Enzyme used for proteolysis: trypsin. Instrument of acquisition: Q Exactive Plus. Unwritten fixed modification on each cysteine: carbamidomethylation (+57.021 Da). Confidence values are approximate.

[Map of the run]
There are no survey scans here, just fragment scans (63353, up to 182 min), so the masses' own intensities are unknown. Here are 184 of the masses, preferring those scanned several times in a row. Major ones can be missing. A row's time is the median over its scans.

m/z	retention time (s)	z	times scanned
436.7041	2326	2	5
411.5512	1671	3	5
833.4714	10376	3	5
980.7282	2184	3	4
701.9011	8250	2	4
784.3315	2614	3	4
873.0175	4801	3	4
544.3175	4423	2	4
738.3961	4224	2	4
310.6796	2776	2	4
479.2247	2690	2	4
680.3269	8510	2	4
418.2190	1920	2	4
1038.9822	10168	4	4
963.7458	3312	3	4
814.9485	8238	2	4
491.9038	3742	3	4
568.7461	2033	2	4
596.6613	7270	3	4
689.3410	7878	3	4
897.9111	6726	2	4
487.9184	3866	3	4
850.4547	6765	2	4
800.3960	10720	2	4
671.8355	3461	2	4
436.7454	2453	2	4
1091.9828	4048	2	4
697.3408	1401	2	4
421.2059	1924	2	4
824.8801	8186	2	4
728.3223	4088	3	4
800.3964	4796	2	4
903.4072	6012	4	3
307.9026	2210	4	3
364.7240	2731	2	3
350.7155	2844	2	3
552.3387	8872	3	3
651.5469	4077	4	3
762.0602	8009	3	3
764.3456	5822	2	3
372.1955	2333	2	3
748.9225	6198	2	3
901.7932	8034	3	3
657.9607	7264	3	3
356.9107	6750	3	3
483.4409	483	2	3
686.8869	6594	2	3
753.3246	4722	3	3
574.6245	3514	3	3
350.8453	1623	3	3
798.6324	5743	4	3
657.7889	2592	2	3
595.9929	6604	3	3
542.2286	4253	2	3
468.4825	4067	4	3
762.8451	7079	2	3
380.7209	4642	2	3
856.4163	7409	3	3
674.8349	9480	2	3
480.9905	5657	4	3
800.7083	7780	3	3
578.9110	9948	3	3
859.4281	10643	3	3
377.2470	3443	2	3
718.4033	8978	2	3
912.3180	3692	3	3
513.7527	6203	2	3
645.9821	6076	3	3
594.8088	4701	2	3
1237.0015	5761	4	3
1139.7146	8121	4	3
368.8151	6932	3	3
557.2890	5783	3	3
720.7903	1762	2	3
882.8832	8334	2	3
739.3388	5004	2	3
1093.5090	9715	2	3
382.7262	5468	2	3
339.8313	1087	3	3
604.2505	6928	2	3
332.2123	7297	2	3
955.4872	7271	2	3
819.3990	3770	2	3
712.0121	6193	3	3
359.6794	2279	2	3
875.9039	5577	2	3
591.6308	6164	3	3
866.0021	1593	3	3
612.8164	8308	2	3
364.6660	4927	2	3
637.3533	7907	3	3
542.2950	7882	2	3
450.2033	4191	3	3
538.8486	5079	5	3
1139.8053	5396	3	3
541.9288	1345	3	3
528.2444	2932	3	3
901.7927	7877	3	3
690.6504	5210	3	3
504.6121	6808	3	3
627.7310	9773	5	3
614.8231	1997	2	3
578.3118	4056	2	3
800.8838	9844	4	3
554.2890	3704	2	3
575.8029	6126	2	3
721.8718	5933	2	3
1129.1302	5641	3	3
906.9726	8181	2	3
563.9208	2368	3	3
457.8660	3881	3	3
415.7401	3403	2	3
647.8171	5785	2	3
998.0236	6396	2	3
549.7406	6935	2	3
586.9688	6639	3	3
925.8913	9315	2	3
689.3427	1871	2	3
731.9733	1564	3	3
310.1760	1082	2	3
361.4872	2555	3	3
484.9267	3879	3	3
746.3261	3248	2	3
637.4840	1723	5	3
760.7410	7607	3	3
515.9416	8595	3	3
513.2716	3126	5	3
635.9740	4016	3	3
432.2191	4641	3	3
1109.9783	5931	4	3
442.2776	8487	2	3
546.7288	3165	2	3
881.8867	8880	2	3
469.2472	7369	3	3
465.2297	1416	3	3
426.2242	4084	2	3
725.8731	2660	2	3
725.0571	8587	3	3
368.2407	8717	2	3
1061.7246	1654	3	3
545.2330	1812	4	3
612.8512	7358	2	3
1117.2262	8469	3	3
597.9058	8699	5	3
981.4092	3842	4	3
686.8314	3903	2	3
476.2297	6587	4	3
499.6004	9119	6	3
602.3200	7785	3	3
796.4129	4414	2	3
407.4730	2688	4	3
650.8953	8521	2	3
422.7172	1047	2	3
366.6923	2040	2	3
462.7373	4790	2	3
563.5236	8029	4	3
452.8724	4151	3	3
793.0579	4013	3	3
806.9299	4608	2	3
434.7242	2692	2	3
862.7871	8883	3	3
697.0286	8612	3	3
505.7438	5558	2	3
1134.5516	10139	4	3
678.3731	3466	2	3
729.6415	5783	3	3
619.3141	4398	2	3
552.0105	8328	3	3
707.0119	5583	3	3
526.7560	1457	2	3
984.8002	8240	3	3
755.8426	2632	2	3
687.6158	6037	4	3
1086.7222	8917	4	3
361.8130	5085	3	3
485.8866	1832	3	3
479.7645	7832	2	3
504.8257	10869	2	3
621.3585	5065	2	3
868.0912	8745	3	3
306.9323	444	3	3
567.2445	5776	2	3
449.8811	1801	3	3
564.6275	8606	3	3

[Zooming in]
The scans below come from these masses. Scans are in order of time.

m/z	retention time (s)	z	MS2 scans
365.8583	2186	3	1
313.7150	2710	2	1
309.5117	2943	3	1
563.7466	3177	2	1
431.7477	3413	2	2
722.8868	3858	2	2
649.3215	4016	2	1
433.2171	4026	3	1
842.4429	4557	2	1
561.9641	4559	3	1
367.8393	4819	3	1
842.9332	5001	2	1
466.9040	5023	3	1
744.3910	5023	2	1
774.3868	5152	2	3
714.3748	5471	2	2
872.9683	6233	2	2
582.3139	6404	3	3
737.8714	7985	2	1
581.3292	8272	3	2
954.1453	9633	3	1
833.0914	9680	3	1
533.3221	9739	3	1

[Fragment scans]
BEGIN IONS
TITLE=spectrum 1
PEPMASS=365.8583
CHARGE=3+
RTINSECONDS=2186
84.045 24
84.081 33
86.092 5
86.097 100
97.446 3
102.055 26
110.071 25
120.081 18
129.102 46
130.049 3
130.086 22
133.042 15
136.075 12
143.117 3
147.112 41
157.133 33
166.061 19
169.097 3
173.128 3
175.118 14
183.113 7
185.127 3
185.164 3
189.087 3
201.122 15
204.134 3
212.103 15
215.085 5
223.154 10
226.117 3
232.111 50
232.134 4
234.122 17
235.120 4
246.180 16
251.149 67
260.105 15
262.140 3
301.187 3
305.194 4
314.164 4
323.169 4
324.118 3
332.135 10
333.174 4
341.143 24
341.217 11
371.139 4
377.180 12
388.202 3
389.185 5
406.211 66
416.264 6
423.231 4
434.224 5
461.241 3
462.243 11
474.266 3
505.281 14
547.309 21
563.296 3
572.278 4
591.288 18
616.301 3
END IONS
Candidate: LHPNEVCVK
Conf.: 99%
What each peak is: immonium L/I (86.097), b2 (251.149), y3 (406.211), int VC-CO (232.111), y1-H2O (129.102), y1 (147.112), immonium K-NH3 (84.081), immonium E (102.055), immonium H (110.071), immonium E-H2O (84.045), int PNE (341.143), y1-NH3 (130.086), b5 (591.288), y2 (246.180), int VC (260.105), int PN (212.103), immonium C(cam) (133.042), y4 (505.281), b4 (462.243), a2 (223.154), y3-NH3 (389.185), int HP (235.120), y3-H2O (388.202), a5 (563.296)

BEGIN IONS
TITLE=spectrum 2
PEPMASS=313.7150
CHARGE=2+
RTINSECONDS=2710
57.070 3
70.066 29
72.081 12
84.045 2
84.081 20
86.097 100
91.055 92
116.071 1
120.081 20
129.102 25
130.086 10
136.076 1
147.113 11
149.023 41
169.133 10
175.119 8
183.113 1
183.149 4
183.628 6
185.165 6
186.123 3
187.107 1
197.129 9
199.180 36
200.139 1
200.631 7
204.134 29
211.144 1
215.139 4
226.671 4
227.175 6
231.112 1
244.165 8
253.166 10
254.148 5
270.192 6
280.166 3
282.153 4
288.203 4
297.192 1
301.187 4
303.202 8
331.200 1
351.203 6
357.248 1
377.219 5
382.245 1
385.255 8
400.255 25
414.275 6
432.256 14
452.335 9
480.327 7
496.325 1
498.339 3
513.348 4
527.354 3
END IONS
Candidate: no confident match

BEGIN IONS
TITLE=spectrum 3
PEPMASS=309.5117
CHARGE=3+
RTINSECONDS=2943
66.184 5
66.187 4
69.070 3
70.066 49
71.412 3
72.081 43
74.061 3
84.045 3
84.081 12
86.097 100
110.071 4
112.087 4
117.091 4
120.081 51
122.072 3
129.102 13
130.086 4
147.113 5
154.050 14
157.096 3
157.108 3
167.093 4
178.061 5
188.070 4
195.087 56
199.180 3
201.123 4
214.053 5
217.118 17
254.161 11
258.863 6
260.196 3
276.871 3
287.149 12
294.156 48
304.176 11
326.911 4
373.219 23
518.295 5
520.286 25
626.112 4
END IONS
Candidate: GHVLFRPT
Conf.: 98%
What each peak is: immonium L/I (86.097), b2 (195.087), immonium F (120.081), immonium P (70.066), b3 (294.156), immonium V (72.081), y4 (520.286), y3 (373.219), y2 (217.118), int RP (254.161), int FR (304.176), immonium H (110.071), a2 (167.093), immonium R-NH3 (112.087), immonium T (74.061)

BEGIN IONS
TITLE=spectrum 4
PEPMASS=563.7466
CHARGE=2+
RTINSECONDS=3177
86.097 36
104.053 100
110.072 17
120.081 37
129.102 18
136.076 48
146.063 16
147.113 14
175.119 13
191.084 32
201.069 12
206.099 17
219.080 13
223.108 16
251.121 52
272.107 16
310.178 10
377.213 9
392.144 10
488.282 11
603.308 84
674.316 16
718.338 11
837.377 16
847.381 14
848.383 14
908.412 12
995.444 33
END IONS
Candidate: MSAYNSYYK
Conf.: 99%
What each peak is: immonium M (104.053), immonium Y (136.076), y8 (995.444), a2 (191.084), y1-H2O (129.102), b3-H2O (272.107), y6 (837.377), y5 (674.316), y1 (147.113), b2 (219.080), b2-H2O (201.069), y7 (908.412), y2 (310.178)

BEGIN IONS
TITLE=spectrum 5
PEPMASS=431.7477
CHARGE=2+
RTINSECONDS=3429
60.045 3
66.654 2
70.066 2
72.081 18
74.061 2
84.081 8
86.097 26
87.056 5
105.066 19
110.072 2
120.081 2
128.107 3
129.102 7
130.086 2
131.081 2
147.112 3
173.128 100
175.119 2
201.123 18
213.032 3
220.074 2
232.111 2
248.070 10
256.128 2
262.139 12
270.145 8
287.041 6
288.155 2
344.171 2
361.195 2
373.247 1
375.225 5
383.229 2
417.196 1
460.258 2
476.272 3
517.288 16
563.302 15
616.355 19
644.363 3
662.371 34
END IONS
Candidate: SIVSTIDK
Conf.: 98%
What each peak is: a2 (173.128), y6 (662.371), immonium L/I (86.097), b2 (201.123), immonium V (72.081), y5 (563.302), y2 (262.139), int VST-H2O (270.145), immonium K-NH3 (84.081), y1-H2O (129.102), y3 (375.225), y4 (476.272), y1 (147.112), y6-H2O (644.363), a1 (60.045), int VST (288.155), y1-NH3 (130.086), immonium T (74.061), int STID (417.196)

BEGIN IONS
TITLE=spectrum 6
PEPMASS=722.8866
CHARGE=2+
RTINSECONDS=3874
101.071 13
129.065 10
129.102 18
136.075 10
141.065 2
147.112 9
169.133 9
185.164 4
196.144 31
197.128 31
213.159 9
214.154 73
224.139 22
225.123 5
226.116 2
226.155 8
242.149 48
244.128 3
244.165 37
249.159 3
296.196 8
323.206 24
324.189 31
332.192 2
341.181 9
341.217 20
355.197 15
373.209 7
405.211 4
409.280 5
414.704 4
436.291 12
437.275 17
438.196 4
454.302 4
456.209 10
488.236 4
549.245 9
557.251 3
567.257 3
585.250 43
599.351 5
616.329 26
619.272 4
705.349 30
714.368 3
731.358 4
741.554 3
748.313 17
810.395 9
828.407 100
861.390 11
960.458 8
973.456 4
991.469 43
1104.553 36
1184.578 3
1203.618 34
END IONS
Candidate: QIVLYPDKDEPK
Conf.: 99%
What each peak is: y7 (828.407), a2 (214.154), b2 (242.149), y8 (991.469), int PDKDE (585.250), y2 (244.165), y9 (1104.553), y10 (1203.618), b3-NH3 (324.189), y5 (616.329), b3-H2O (323.206), b2-H2O (224.139), b3 (341.217), y1-H2O (129.102), b4-NH3 (437.275), y3-H2O (355.197), a1 (101.071), b4-H2O (436.291), int PDKD (456.209), immonium Y (136.075), int IV (213.159), int PDK (341.181), y1 (147.112), y7-H2O (810.395), y2-H2O (226.155), y3 (373.209), b5-H2O (599.351), b2-NH3 (225.123), b4 (454.302), int IV-CO (185.164), y8-H2O (973.456), y6 (731.358), y4 (488.236), y7 2+ (414.704), parent-NH3 2+ (714.368), b10-NH3 (1184.578), int DK (244.128)

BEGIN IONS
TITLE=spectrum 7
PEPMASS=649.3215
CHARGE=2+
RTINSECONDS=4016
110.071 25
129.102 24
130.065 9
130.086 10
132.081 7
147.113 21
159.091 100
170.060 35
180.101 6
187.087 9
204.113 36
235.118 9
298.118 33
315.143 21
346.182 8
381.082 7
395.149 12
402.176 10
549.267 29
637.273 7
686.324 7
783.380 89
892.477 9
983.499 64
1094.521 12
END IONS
Candidate: WQSLPHCIEK
Conf.: 99%
What each peak is: immonium W (159.091), y6 (783.380), y8 (983.499), b2-NH3 (298.118), y4 (549.267), immonium H (110.071), y1-H2O (129.102), y1 (147.113), b2 (315.143), y9-NH3 (1094.521), int PHC (395.149), y1-NH3 (130.086), b3 (402.176), int PH (235.118), int PHCIE (637.273), y5 (686.324)

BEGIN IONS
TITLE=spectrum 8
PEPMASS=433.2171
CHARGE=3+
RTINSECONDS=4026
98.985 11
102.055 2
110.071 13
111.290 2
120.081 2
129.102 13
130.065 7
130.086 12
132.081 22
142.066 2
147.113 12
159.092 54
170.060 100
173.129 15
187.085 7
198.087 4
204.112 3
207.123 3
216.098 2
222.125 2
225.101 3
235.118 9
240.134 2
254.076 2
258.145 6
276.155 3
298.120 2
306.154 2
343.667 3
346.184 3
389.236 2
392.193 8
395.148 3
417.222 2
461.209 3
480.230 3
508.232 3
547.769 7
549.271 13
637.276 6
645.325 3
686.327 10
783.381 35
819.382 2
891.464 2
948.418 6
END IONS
The same neutral mass as scan 7, in a different charge state and at about the same time. Shared peaks include that scan's y1, y4, y5 and y6.
Candidate: WQSLPHCIEK
Conf.: 99%
What each peak is: immonium W (159.092), y6 (783.381), y1-H2O (129.102), immonium H (110.071), y4 (549.271), y1-NH3 (130.086), y1 (147.113), y5 (686.327), int PH (235.118), y6 2+ (392.193), y9-NH3 2+ (547.769), y2-H2O (258.145), int PHCIE (637.276), int QS-H2O (198.087), int PHC (395.148), int PH-CO (207.123), y5 2+ (343.667), int LPHC (508.232), y2 (276.155), y3 (389.236), int QS (216.098), immonium E (102.055), b2-NH3 (298.120)

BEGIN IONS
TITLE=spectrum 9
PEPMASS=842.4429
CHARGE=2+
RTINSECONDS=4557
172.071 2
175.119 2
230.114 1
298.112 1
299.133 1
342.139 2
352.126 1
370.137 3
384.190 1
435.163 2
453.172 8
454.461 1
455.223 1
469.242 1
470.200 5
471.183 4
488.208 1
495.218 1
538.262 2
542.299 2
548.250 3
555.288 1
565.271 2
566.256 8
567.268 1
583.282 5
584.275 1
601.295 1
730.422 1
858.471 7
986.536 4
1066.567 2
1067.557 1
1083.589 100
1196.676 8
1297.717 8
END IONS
Candidate: NGSGATLPGAGANVQTLR
Conf.: 90%
What each peak is: y11 (1083.589), y12 (1196.676), y13 (1297.717), y8 (858.471), b7-H2O (583.282), b6-H2O (470.200), y10 (986.536), b6-NH3 (471.183), b5-NH3 (370.137), y1 (175.119), y11-NH3 (1066.567), y11 2+ (542.299), b2 (172.071), b6 (488.208), y6 (730.422), b7 (601.295), int QT (230.114), b7-NH3 (584.275), b4-H2O (298.112)

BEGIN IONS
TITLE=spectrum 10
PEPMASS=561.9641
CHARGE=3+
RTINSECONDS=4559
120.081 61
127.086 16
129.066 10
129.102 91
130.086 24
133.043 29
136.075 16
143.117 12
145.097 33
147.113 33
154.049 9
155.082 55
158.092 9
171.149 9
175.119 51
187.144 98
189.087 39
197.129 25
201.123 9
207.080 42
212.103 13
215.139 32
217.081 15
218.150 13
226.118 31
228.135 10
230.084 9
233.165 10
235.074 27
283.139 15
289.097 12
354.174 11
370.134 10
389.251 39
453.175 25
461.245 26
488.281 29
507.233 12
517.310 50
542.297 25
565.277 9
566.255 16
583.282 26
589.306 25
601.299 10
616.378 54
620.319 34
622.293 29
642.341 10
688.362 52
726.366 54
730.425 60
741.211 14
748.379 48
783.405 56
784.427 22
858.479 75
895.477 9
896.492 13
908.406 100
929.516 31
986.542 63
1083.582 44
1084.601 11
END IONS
The same neutral mass as scan 9, in a different charge state and at about the same time. Recurring here: that scan's b7, y1, y6, y8, y10, y11 and y11 2+.
Candidate: NGSGATLPGAGANVQTLR
Conf.: 99%
What each peak is: y8 (858.479), y10 (986.542), y6 (730.425), y5 (616.378), y1 (175.119), y4 (517.310), y11 (1083.582), y3 (389.251), int PGA (226.118), y9 (929.516), b7-H2O (583.282), y11 2+ (542.297), y7-NH3 (784.427), int PGAG (283.139), int PGAGA (354.174), b7 (601.299), b5-NH3 (370.134), y1-NH3 (158.092)

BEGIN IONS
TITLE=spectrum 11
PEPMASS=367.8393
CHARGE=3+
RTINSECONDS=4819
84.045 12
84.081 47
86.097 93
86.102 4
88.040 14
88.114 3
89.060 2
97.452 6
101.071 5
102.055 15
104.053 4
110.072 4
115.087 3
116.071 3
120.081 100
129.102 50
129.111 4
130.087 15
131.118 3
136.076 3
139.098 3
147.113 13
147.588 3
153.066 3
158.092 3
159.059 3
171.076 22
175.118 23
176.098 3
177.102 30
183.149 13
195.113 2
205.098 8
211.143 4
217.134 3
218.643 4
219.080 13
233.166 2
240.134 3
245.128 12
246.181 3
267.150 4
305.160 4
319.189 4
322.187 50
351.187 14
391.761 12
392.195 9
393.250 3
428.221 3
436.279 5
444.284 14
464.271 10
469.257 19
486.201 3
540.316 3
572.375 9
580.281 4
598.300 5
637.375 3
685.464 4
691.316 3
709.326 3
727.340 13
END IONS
Candidate: DMKEEFFR
Conf.: 99%
What each peak is: immonium F (120.081), y2 (322.187), immonium K-NH3 (84.081), y1 (175.118), y3 (469.257), immonium E (102.055), a1 (88.040), a2 (219.080), y5 (727.340), immonium E-H2O (84.045), y4 (598.300), y4-H2O (580.281), immonium M (104.053), y2-NH3 (305.160), y5-H2O (709.326), b4-H2O (486.201), y1-NH3 (158.092), y6 2+ (428.221)

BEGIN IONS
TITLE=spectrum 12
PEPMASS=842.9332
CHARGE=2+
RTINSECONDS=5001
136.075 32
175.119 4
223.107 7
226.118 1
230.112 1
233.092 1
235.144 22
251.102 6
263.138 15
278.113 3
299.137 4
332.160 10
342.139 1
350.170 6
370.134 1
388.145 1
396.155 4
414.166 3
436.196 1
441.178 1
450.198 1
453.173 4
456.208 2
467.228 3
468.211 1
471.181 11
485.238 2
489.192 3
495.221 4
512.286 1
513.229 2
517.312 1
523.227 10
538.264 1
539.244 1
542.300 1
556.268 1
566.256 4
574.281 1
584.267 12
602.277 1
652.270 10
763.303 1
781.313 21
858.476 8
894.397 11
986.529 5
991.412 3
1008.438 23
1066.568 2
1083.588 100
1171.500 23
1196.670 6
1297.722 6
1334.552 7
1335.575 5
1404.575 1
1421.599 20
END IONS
Relative to scan 9, this peptide measures about 0.98 Da heavier. The peaks in common include scan 9's y1, y8, y10, y11, y11 2+, y12 and y13. Moved by the same mass: scan 9's b6 to 489.192, b7 to 602.277.
Candidate: N[+0.9840]GSGATLPGAGANVQTLR
Conf.: 85%
What each peak is: y11 (1083.588), b7-H2O (584.267), b6-H2O (471.181), y8 (858.476), y13 (1297.722), y12 (1196.670), y10 (986.529), y1 (175.119), b6 (489.192), y11-NH3 (1066.568), b5 (388.145), y11 2+ (542.300), int GAT (230.112), y4 (517.312), b5-H2O (370.134), a7 (574.281), b7 (602.277), int PGA (226.118)

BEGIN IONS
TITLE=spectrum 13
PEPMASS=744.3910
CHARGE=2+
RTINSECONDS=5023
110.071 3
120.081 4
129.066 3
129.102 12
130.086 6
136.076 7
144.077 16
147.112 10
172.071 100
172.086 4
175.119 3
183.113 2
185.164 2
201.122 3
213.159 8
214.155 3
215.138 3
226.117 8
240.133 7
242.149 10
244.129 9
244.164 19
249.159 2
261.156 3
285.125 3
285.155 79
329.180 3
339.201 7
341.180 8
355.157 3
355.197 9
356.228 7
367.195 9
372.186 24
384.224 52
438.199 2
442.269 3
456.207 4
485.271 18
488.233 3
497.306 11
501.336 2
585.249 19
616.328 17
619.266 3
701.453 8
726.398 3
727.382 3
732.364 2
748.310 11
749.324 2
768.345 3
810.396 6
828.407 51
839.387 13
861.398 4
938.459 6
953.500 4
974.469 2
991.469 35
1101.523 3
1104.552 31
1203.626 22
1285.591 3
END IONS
Relative to scan 6, this peptide measures about 43.01 Da heavier. Recurring here: scan 6's y1, y2, y4, y5, y7, y8, y9 and y10. Shifted by that mass: scan 6's b2 to 285.155, b3 to 384.224, b4 to 497.306.
Candidate: [+43.0058]-QIVLYPDKDEPK
Conf.: 90%
What each peak is: b1 (172.071), b2 (285.155), b3 (384.224), y7 (828.407), y8 (991.469), y9 (1104.552), y10 (1203.626), int PDKDE (585.249), y2 (244.164), y5 (616.328), a1 (144.077), y1-H2O (129.102), b4 (497.306), y1 (147.112), b3-NH3 (367.195), y3-H2O (355.197), int DK (244.129), int IV (213.159), int PDK (341.180), immonium Y (136.076), a3 (356.228), y1-NH3 (130.086), y7-H2O (810.396), int PDKD (456.207), y4 (488.233), int IV-CO (185.164)

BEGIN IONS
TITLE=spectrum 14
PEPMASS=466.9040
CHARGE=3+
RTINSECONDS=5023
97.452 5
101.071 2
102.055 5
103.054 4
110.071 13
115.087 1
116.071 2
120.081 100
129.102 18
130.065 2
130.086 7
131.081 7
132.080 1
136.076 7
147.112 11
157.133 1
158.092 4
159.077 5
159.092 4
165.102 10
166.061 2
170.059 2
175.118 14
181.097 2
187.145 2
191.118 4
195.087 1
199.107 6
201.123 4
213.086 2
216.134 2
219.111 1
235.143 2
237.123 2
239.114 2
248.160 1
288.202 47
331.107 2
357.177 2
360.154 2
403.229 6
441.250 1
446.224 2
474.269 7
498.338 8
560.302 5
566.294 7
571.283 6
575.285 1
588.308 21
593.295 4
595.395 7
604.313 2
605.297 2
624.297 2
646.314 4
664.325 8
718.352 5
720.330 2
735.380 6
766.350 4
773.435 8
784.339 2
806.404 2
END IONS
Candidate: SKETFAFNADIR
Conf.: 98%
What each peak is: immonium F (120.081), y2 (288.202), y5 (588.308), y1 (175.118), b6 (664.325), y4 (474.269), y6 (735.380), y5-NH3 (571.283), y3 (403.229), b2-NH3 (199.107), y6-NH3 (718.352), immonium E (102.055), b5 (593.295), int FA-CO (191.118), b6-H2O (646.314), y1-NH3 (158.092), b4 (446.224), b2 (216.134), int FA (219.111), b5-H2O (575.285)

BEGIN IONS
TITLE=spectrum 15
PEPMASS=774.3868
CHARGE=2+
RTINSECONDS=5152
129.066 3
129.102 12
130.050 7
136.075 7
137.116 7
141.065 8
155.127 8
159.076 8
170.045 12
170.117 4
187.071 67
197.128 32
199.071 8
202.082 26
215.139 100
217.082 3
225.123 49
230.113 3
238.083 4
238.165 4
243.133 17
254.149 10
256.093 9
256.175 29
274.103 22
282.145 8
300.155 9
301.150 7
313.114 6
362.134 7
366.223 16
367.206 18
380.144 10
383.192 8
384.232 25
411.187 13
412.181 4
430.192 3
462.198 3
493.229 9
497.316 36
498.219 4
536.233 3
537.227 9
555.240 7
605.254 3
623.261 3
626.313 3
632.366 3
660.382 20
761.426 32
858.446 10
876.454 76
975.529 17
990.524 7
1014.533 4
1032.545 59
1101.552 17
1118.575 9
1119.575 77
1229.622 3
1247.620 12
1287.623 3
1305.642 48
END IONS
Candidate: SNVEQNMIEDLKK
Conf.: 90%
What each peak is: b2 (202.082), y9-NH3 (1101.552), y1-H2O (129.102), y10 (1247.620), y9 (1118.575), b3 (301.150), y8 (990.524), b4-H2O (412.181), y5 (632.366), b4 (430.192), y10-H2O (1229.622)

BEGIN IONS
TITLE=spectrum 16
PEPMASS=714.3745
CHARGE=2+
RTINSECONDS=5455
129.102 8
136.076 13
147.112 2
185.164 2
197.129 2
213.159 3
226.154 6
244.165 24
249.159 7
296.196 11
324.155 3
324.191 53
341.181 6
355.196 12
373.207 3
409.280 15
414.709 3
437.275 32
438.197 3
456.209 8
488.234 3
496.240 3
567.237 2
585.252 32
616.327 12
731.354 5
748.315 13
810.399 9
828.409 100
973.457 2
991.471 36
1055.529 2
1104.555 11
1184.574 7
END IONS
Relative to scan 6, the neutral mass is about 17.02 Da lighter. Shared peaks include scan 6's y3, y4, y5, y6, y7, y7 2+, y8 and y9. Moved by the same mass: scan 6's b3 to 324.191, b4 to 437.275.
Candidate: [-17.0265]-QIVLYPDKDEPK
Conf.: 99%
What each peak is: y7 (828.409), b3 (324.191), y8 (991.471), int PDKDE (585.252), b4 (437.275), y2 (244.165), a4 (409.280), immonium Y (136.076), y5 (616.327), y3-H2O (355.196), y9 (1104.555), a3 (296.196), y7-H2O (810.399), y1-H2O (129.102), int PDKD (456.209), b10 (1184.574), int PDK (341.181), y2-H2O (226.154), y6 (731.354), y8 2+ (496.240), y7 2+ (414.709), y3 (373.207), int IV (213.159), y4 (488.234), a2 (197.129), b9 (1055.529), y1 (147.112), int IV-CO (185.164), y8-H2O (973.457)

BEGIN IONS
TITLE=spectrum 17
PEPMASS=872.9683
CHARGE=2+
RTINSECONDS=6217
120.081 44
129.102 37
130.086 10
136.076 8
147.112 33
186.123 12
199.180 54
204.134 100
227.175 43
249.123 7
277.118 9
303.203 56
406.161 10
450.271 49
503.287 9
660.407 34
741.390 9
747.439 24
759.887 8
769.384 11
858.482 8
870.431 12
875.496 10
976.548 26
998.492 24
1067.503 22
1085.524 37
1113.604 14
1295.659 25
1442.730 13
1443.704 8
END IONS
Candidate: IIFEEHTQSPIFVGK
Conf.: 50%
Other contenders: IIFEEHTQSPLFVGK, 50%
What each peak is under the best match: y2 (204.134), y3 (303.203), a2 (199.180), y4 (450.271), immonium F (120.081), b2 (227.175), y1-H2O (129.102), b9 (1085.524), y6 (660.407), y1 (147.112), y9 (976.548), b11 (1295.659), y7 (747.439), b8 (998.492), y10 (1113.604), b12 (1442.730), b7 (870.431), y2-H2O (186.123), b6 (769.384), y1-NH3 (130.086), y8 (875.496), int FEE (406.161), int FE (277.118), b4 (503.287), a6 (741.390), y13 2+ (759.887), int FE-CO (249.123)

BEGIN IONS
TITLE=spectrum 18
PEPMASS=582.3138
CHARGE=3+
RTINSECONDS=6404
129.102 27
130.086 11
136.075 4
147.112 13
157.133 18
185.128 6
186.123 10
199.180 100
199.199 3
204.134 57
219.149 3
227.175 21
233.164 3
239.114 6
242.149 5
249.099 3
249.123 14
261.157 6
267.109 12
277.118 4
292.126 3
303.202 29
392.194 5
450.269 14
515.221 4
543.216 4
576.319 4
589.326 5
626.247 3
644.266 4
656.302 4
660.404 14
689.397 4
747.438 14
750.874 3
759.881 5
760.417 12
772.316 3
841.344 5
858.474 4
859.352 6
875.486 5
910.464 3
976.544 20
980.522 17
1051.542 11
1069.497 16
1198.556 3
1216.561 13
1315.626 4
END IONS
Candidate: IIFEEHTQSPIFVGK
Conf.: 50%
Other contenders: IIFEEHTQSPLFVGK, 50%
What each peak is under the best match: a2 (199.180), y2 (204.134), y3 (303.202), y1-H2O (129.102), b2 (227.175), y9 (976.544), y4 (450.269), y7 (747.438), int FE-CO (249.123), y6 (660.404), y1 (147.112), int EH (267.109), y1-NH3 (130.086), y2-H2O (186.123), int HT (239.114), int IF (261.157), y13 2+ (759.881), int FEEH (543.216), y8-NH3 (858.474), int FE (277.118), int EH-H2O (249.099), y13-H2O 2+ (750.874), int IF-CO (233.164)

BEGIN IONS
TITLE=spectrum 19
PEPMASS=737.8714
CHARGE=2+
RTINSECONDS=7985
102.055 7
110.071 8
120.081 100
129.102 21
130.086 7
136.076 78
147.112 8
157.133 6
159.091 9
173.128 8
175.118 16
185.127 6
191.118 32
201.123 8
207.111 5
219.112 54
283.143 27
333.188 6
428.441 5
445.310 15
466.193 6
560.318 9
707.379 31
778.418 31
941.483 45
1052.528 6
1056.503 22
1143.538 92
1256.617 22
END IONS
Candidate: FAISDYAFNIASR
Conf.: 99%
What each peak is: immonium F (120.081), y10 (1143.538), immonium Y (136.076), b2 (219.112), y8 (941.483), a2 (191.118), y7 (778.418), y6 (707.379), y11 (1256.617), y9 (1056.503), y1 (175.118), y5 (560.318), int IS (201.123), int IS-CO (173.128), y3 (333.188), int AI-CO (157.133), int AI (185.127)

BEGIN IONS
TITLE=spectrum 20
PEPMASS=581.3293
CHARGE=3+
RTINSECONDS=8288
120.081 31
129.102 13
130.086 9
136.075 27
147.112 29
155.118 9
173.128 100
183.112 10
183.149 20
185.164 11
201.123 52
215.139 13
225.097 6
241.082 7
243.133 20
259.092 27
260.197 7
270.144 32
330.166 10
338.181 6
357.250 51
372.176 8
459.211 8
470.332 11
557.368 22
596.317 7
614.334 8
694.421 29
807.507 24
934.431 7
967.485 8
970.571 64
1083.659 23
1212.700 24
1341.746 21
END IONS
Candidate: ISSIEEIYLHSLPIK
Conf.: 99%
What each peak is: a2 (173.128), y8 (970.571), b2 (201.123), y3 (357.250), b3-H2O (270.144), y6 (694.421), y1 (147.112), immonium Y (136.075), int EE (259.092), y7 (807.507), y10 (1212.700), y9 (1083.659), y5 (557.368), y11 (1341.746), int IE (243.133), int IE-CO (215.139), y1-H2O (129.102), y4 (470.332), b2-H2O (183.112), int SIE (330.166), y1-NH3 (130.086), int IEE (372.176), int SIEE (459.211), y2 (260.197), int EE-H2O (241.082), int HS (225.097), int LHS (338.181)

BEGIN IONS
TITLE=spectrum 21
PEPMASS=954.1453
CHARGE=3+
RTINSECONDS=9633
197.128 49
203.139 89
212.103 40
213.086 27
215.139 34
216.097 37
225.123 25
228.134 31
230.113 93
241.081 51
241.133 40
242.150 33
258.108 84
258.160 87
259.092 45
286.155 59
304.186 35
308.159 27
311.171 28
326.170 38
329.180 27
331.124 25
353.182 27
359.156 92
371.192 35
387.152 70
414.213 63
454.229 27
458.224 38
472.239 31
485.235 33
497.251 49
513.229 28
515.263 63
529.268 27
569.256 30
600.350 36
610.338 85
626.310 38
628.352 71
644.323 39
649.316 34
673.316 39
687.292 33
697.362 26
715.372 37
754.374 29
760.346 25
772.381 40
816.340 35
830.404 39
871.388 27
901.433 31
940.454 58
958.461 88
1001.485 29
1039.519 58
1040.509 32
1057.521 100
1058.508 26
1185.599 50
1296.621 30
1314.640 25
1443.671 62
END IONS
Candidate: WVQTLSDQVQEELQSSQVTQELTAL
Conf.: 98%
What each peak is: b9 (1057.521), int QT (230.113), int TQE (359.156), y2 (203.139), b8 (958.461), a2 (258.160), b5-H2O (610.338), int QE (258.108), b5 (628.352), int QEE (387.152), b3 (414.213), b4 (515.263), b12 (1443.671), b2 (286.155), b9-H2O (1039.519), b8-H2O (940.454), int EE-H2O (241.081), b10 (1185.599), b4-H2O (497.251), int TL-H2O (197.128), int EE (259.092), int QT-H2O (212.103), b7 (830.404), int ELQS (458.224), int QS (216.097), b6 (715.372), a5 (600.350), int ELQ (371.192), y3 (304.186), int TL (215.139), int LQ (242.150), int QVQE (485.235), b9-NH3 (1040.509), int VQ (228.134), int TQEL (472.239), b11-H2O (1296.621), int VQT-H2O (311.171), int ELQ-H2O (353.182), int VQT (329.180), b6-H2O (697.362), b11 (1314.640), int SDQ (331.124)

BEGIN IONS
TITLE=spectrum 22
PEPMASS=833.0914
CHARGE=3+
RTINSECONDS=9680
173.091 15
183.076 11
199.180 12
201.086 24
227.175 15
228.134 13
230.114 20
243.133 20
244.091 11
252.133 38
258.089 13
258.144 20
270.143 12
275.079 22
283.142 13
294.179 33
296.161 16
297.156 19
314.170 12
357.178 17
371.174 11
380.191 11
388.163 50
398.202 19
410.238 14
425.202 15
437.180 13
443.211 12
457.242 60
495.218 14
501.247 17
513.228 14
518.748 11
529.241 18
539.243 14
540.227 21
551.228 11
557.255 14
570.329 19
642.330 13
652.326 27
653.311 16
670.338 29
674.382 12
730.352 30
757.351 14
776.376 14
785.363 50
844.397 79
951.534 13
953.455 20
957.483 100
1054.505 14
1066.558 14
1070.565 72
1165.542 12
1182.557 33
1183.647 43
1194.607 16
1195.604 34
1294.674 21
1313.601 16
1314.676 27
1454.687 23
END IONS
Candidate: EALENIDPATQMLILNCIYFK picked at isotope +1
Conf.: 99%
What each peak is: y7 (957.483), y6 (844.397), y8 (1070.565), y3 (457.242), int LNC (388.163), b7 (785.363), y9 (1183.647), int PAT-H2O (252.133), y2 (294.179), b11 (1182.557), y5 (730.352), b6 (670.338), b6-H2O (652.326), b2 (201.086), int NC (275.079), b5-NH3 (540.227), int LE (243.133), b9 (953.455), int TQ (230.114), y4 (570.329), int PATQ (398.202), int PATQM (529.241), int ILNC (501.247), b12 (1313.601), b3-H2O (296.161), b6-NH3 (653.311), b4-H2O (425.202), a2 (173.091), int LI (227.175), b5 (557.255), b10 (1054.505), b5-H2O (539.243), int NI (228.134), int CIY (437.180), int LI-CO (199.180), b4 (443.211), b3 (314.170), int PAT (270.143), int EN (244.091), int NCIY (551.228), b2-H2O (183.076)

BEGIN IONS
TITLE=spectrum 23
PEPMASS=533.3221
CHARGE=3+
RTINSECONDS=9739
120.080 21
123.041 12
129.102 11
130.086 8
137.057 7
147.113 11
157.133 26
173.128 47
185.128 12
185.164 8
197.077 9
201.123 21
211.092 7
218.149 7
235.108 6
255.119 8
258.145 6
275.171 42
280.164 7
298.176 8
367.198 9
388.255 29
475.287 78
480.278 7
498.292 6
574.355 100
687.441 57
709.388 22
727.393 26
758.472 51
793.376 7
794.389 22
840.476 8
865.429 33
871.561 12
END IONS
Candidate: SPLSISAALALVSLGAK
Conf.: 50%
Other contenders: SPLSISAALAIVSLGAK, 50%
What each peak is under the best match: y6 (574.355), y5 (475.287), y7 (687.441), y8 (758.472), y3 (275.171), y4 (388.255), int AL-CO (157.133), b8 (727.393), b8-H2O (709.388), y2-NH3 (201.123), int AL (185.128), y9 (871.561), y1-H2O (129.102), y1 (147.113), b4-H2O (367.198), b3 (298.176), b9 (840.476), y1-NH3 (130.086), y2 (218.149), b5-H2O (480.278), b3-H2O (280.164), b5 (498.292), y3-NH3 (258.145)

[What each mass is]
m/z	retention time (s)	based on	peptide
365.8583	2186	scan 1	LHPNEVCVK
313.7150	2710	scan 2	unknown
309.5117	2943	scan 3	GHVLFRPT
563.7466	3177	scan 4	MSAYNSYYK
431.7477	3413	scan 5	SIVSTIDK
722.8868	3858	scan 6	QIVLYPDKDEPK
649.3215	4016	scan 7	WQSLPHCIEK
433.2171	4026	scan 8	WQSLPHCIEK
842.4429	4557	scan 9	NGSGATLPGAGANVQTLR
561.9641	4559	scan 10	NGSGATLPGAGANVQTLR
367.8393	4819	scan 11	DMKEEFFR
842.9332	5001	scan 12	N[+0.9840]GSGATLPGAGANVQTLR
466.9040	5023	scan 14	SKETFAFNADIR
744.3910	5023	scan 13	[+43.0058]-QIVLYPDKDEPK
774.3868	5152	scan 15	SNVEQNMIEDLKK
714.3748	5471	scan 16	[-17.0265]-QIVLYPDKDEPK
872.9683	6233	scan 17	IIFEEHTQSPIFVGK (I or L uncertain)
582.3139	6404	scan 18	IIFEEHTQSPIFVGK (I or L uncertain)
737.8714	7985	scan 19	FAISDYAFNIASR
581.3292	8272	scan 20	ISSIEEIYLHSLPIK
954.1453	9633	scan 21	WVQTLSDQVQEELQSSQVTQELTAL
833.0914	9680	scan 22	EALENIDPATQMLILNCIYFK picked at isotope +1
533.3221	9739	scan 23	SPLSISAALALVSLGAK (I or L uncertain)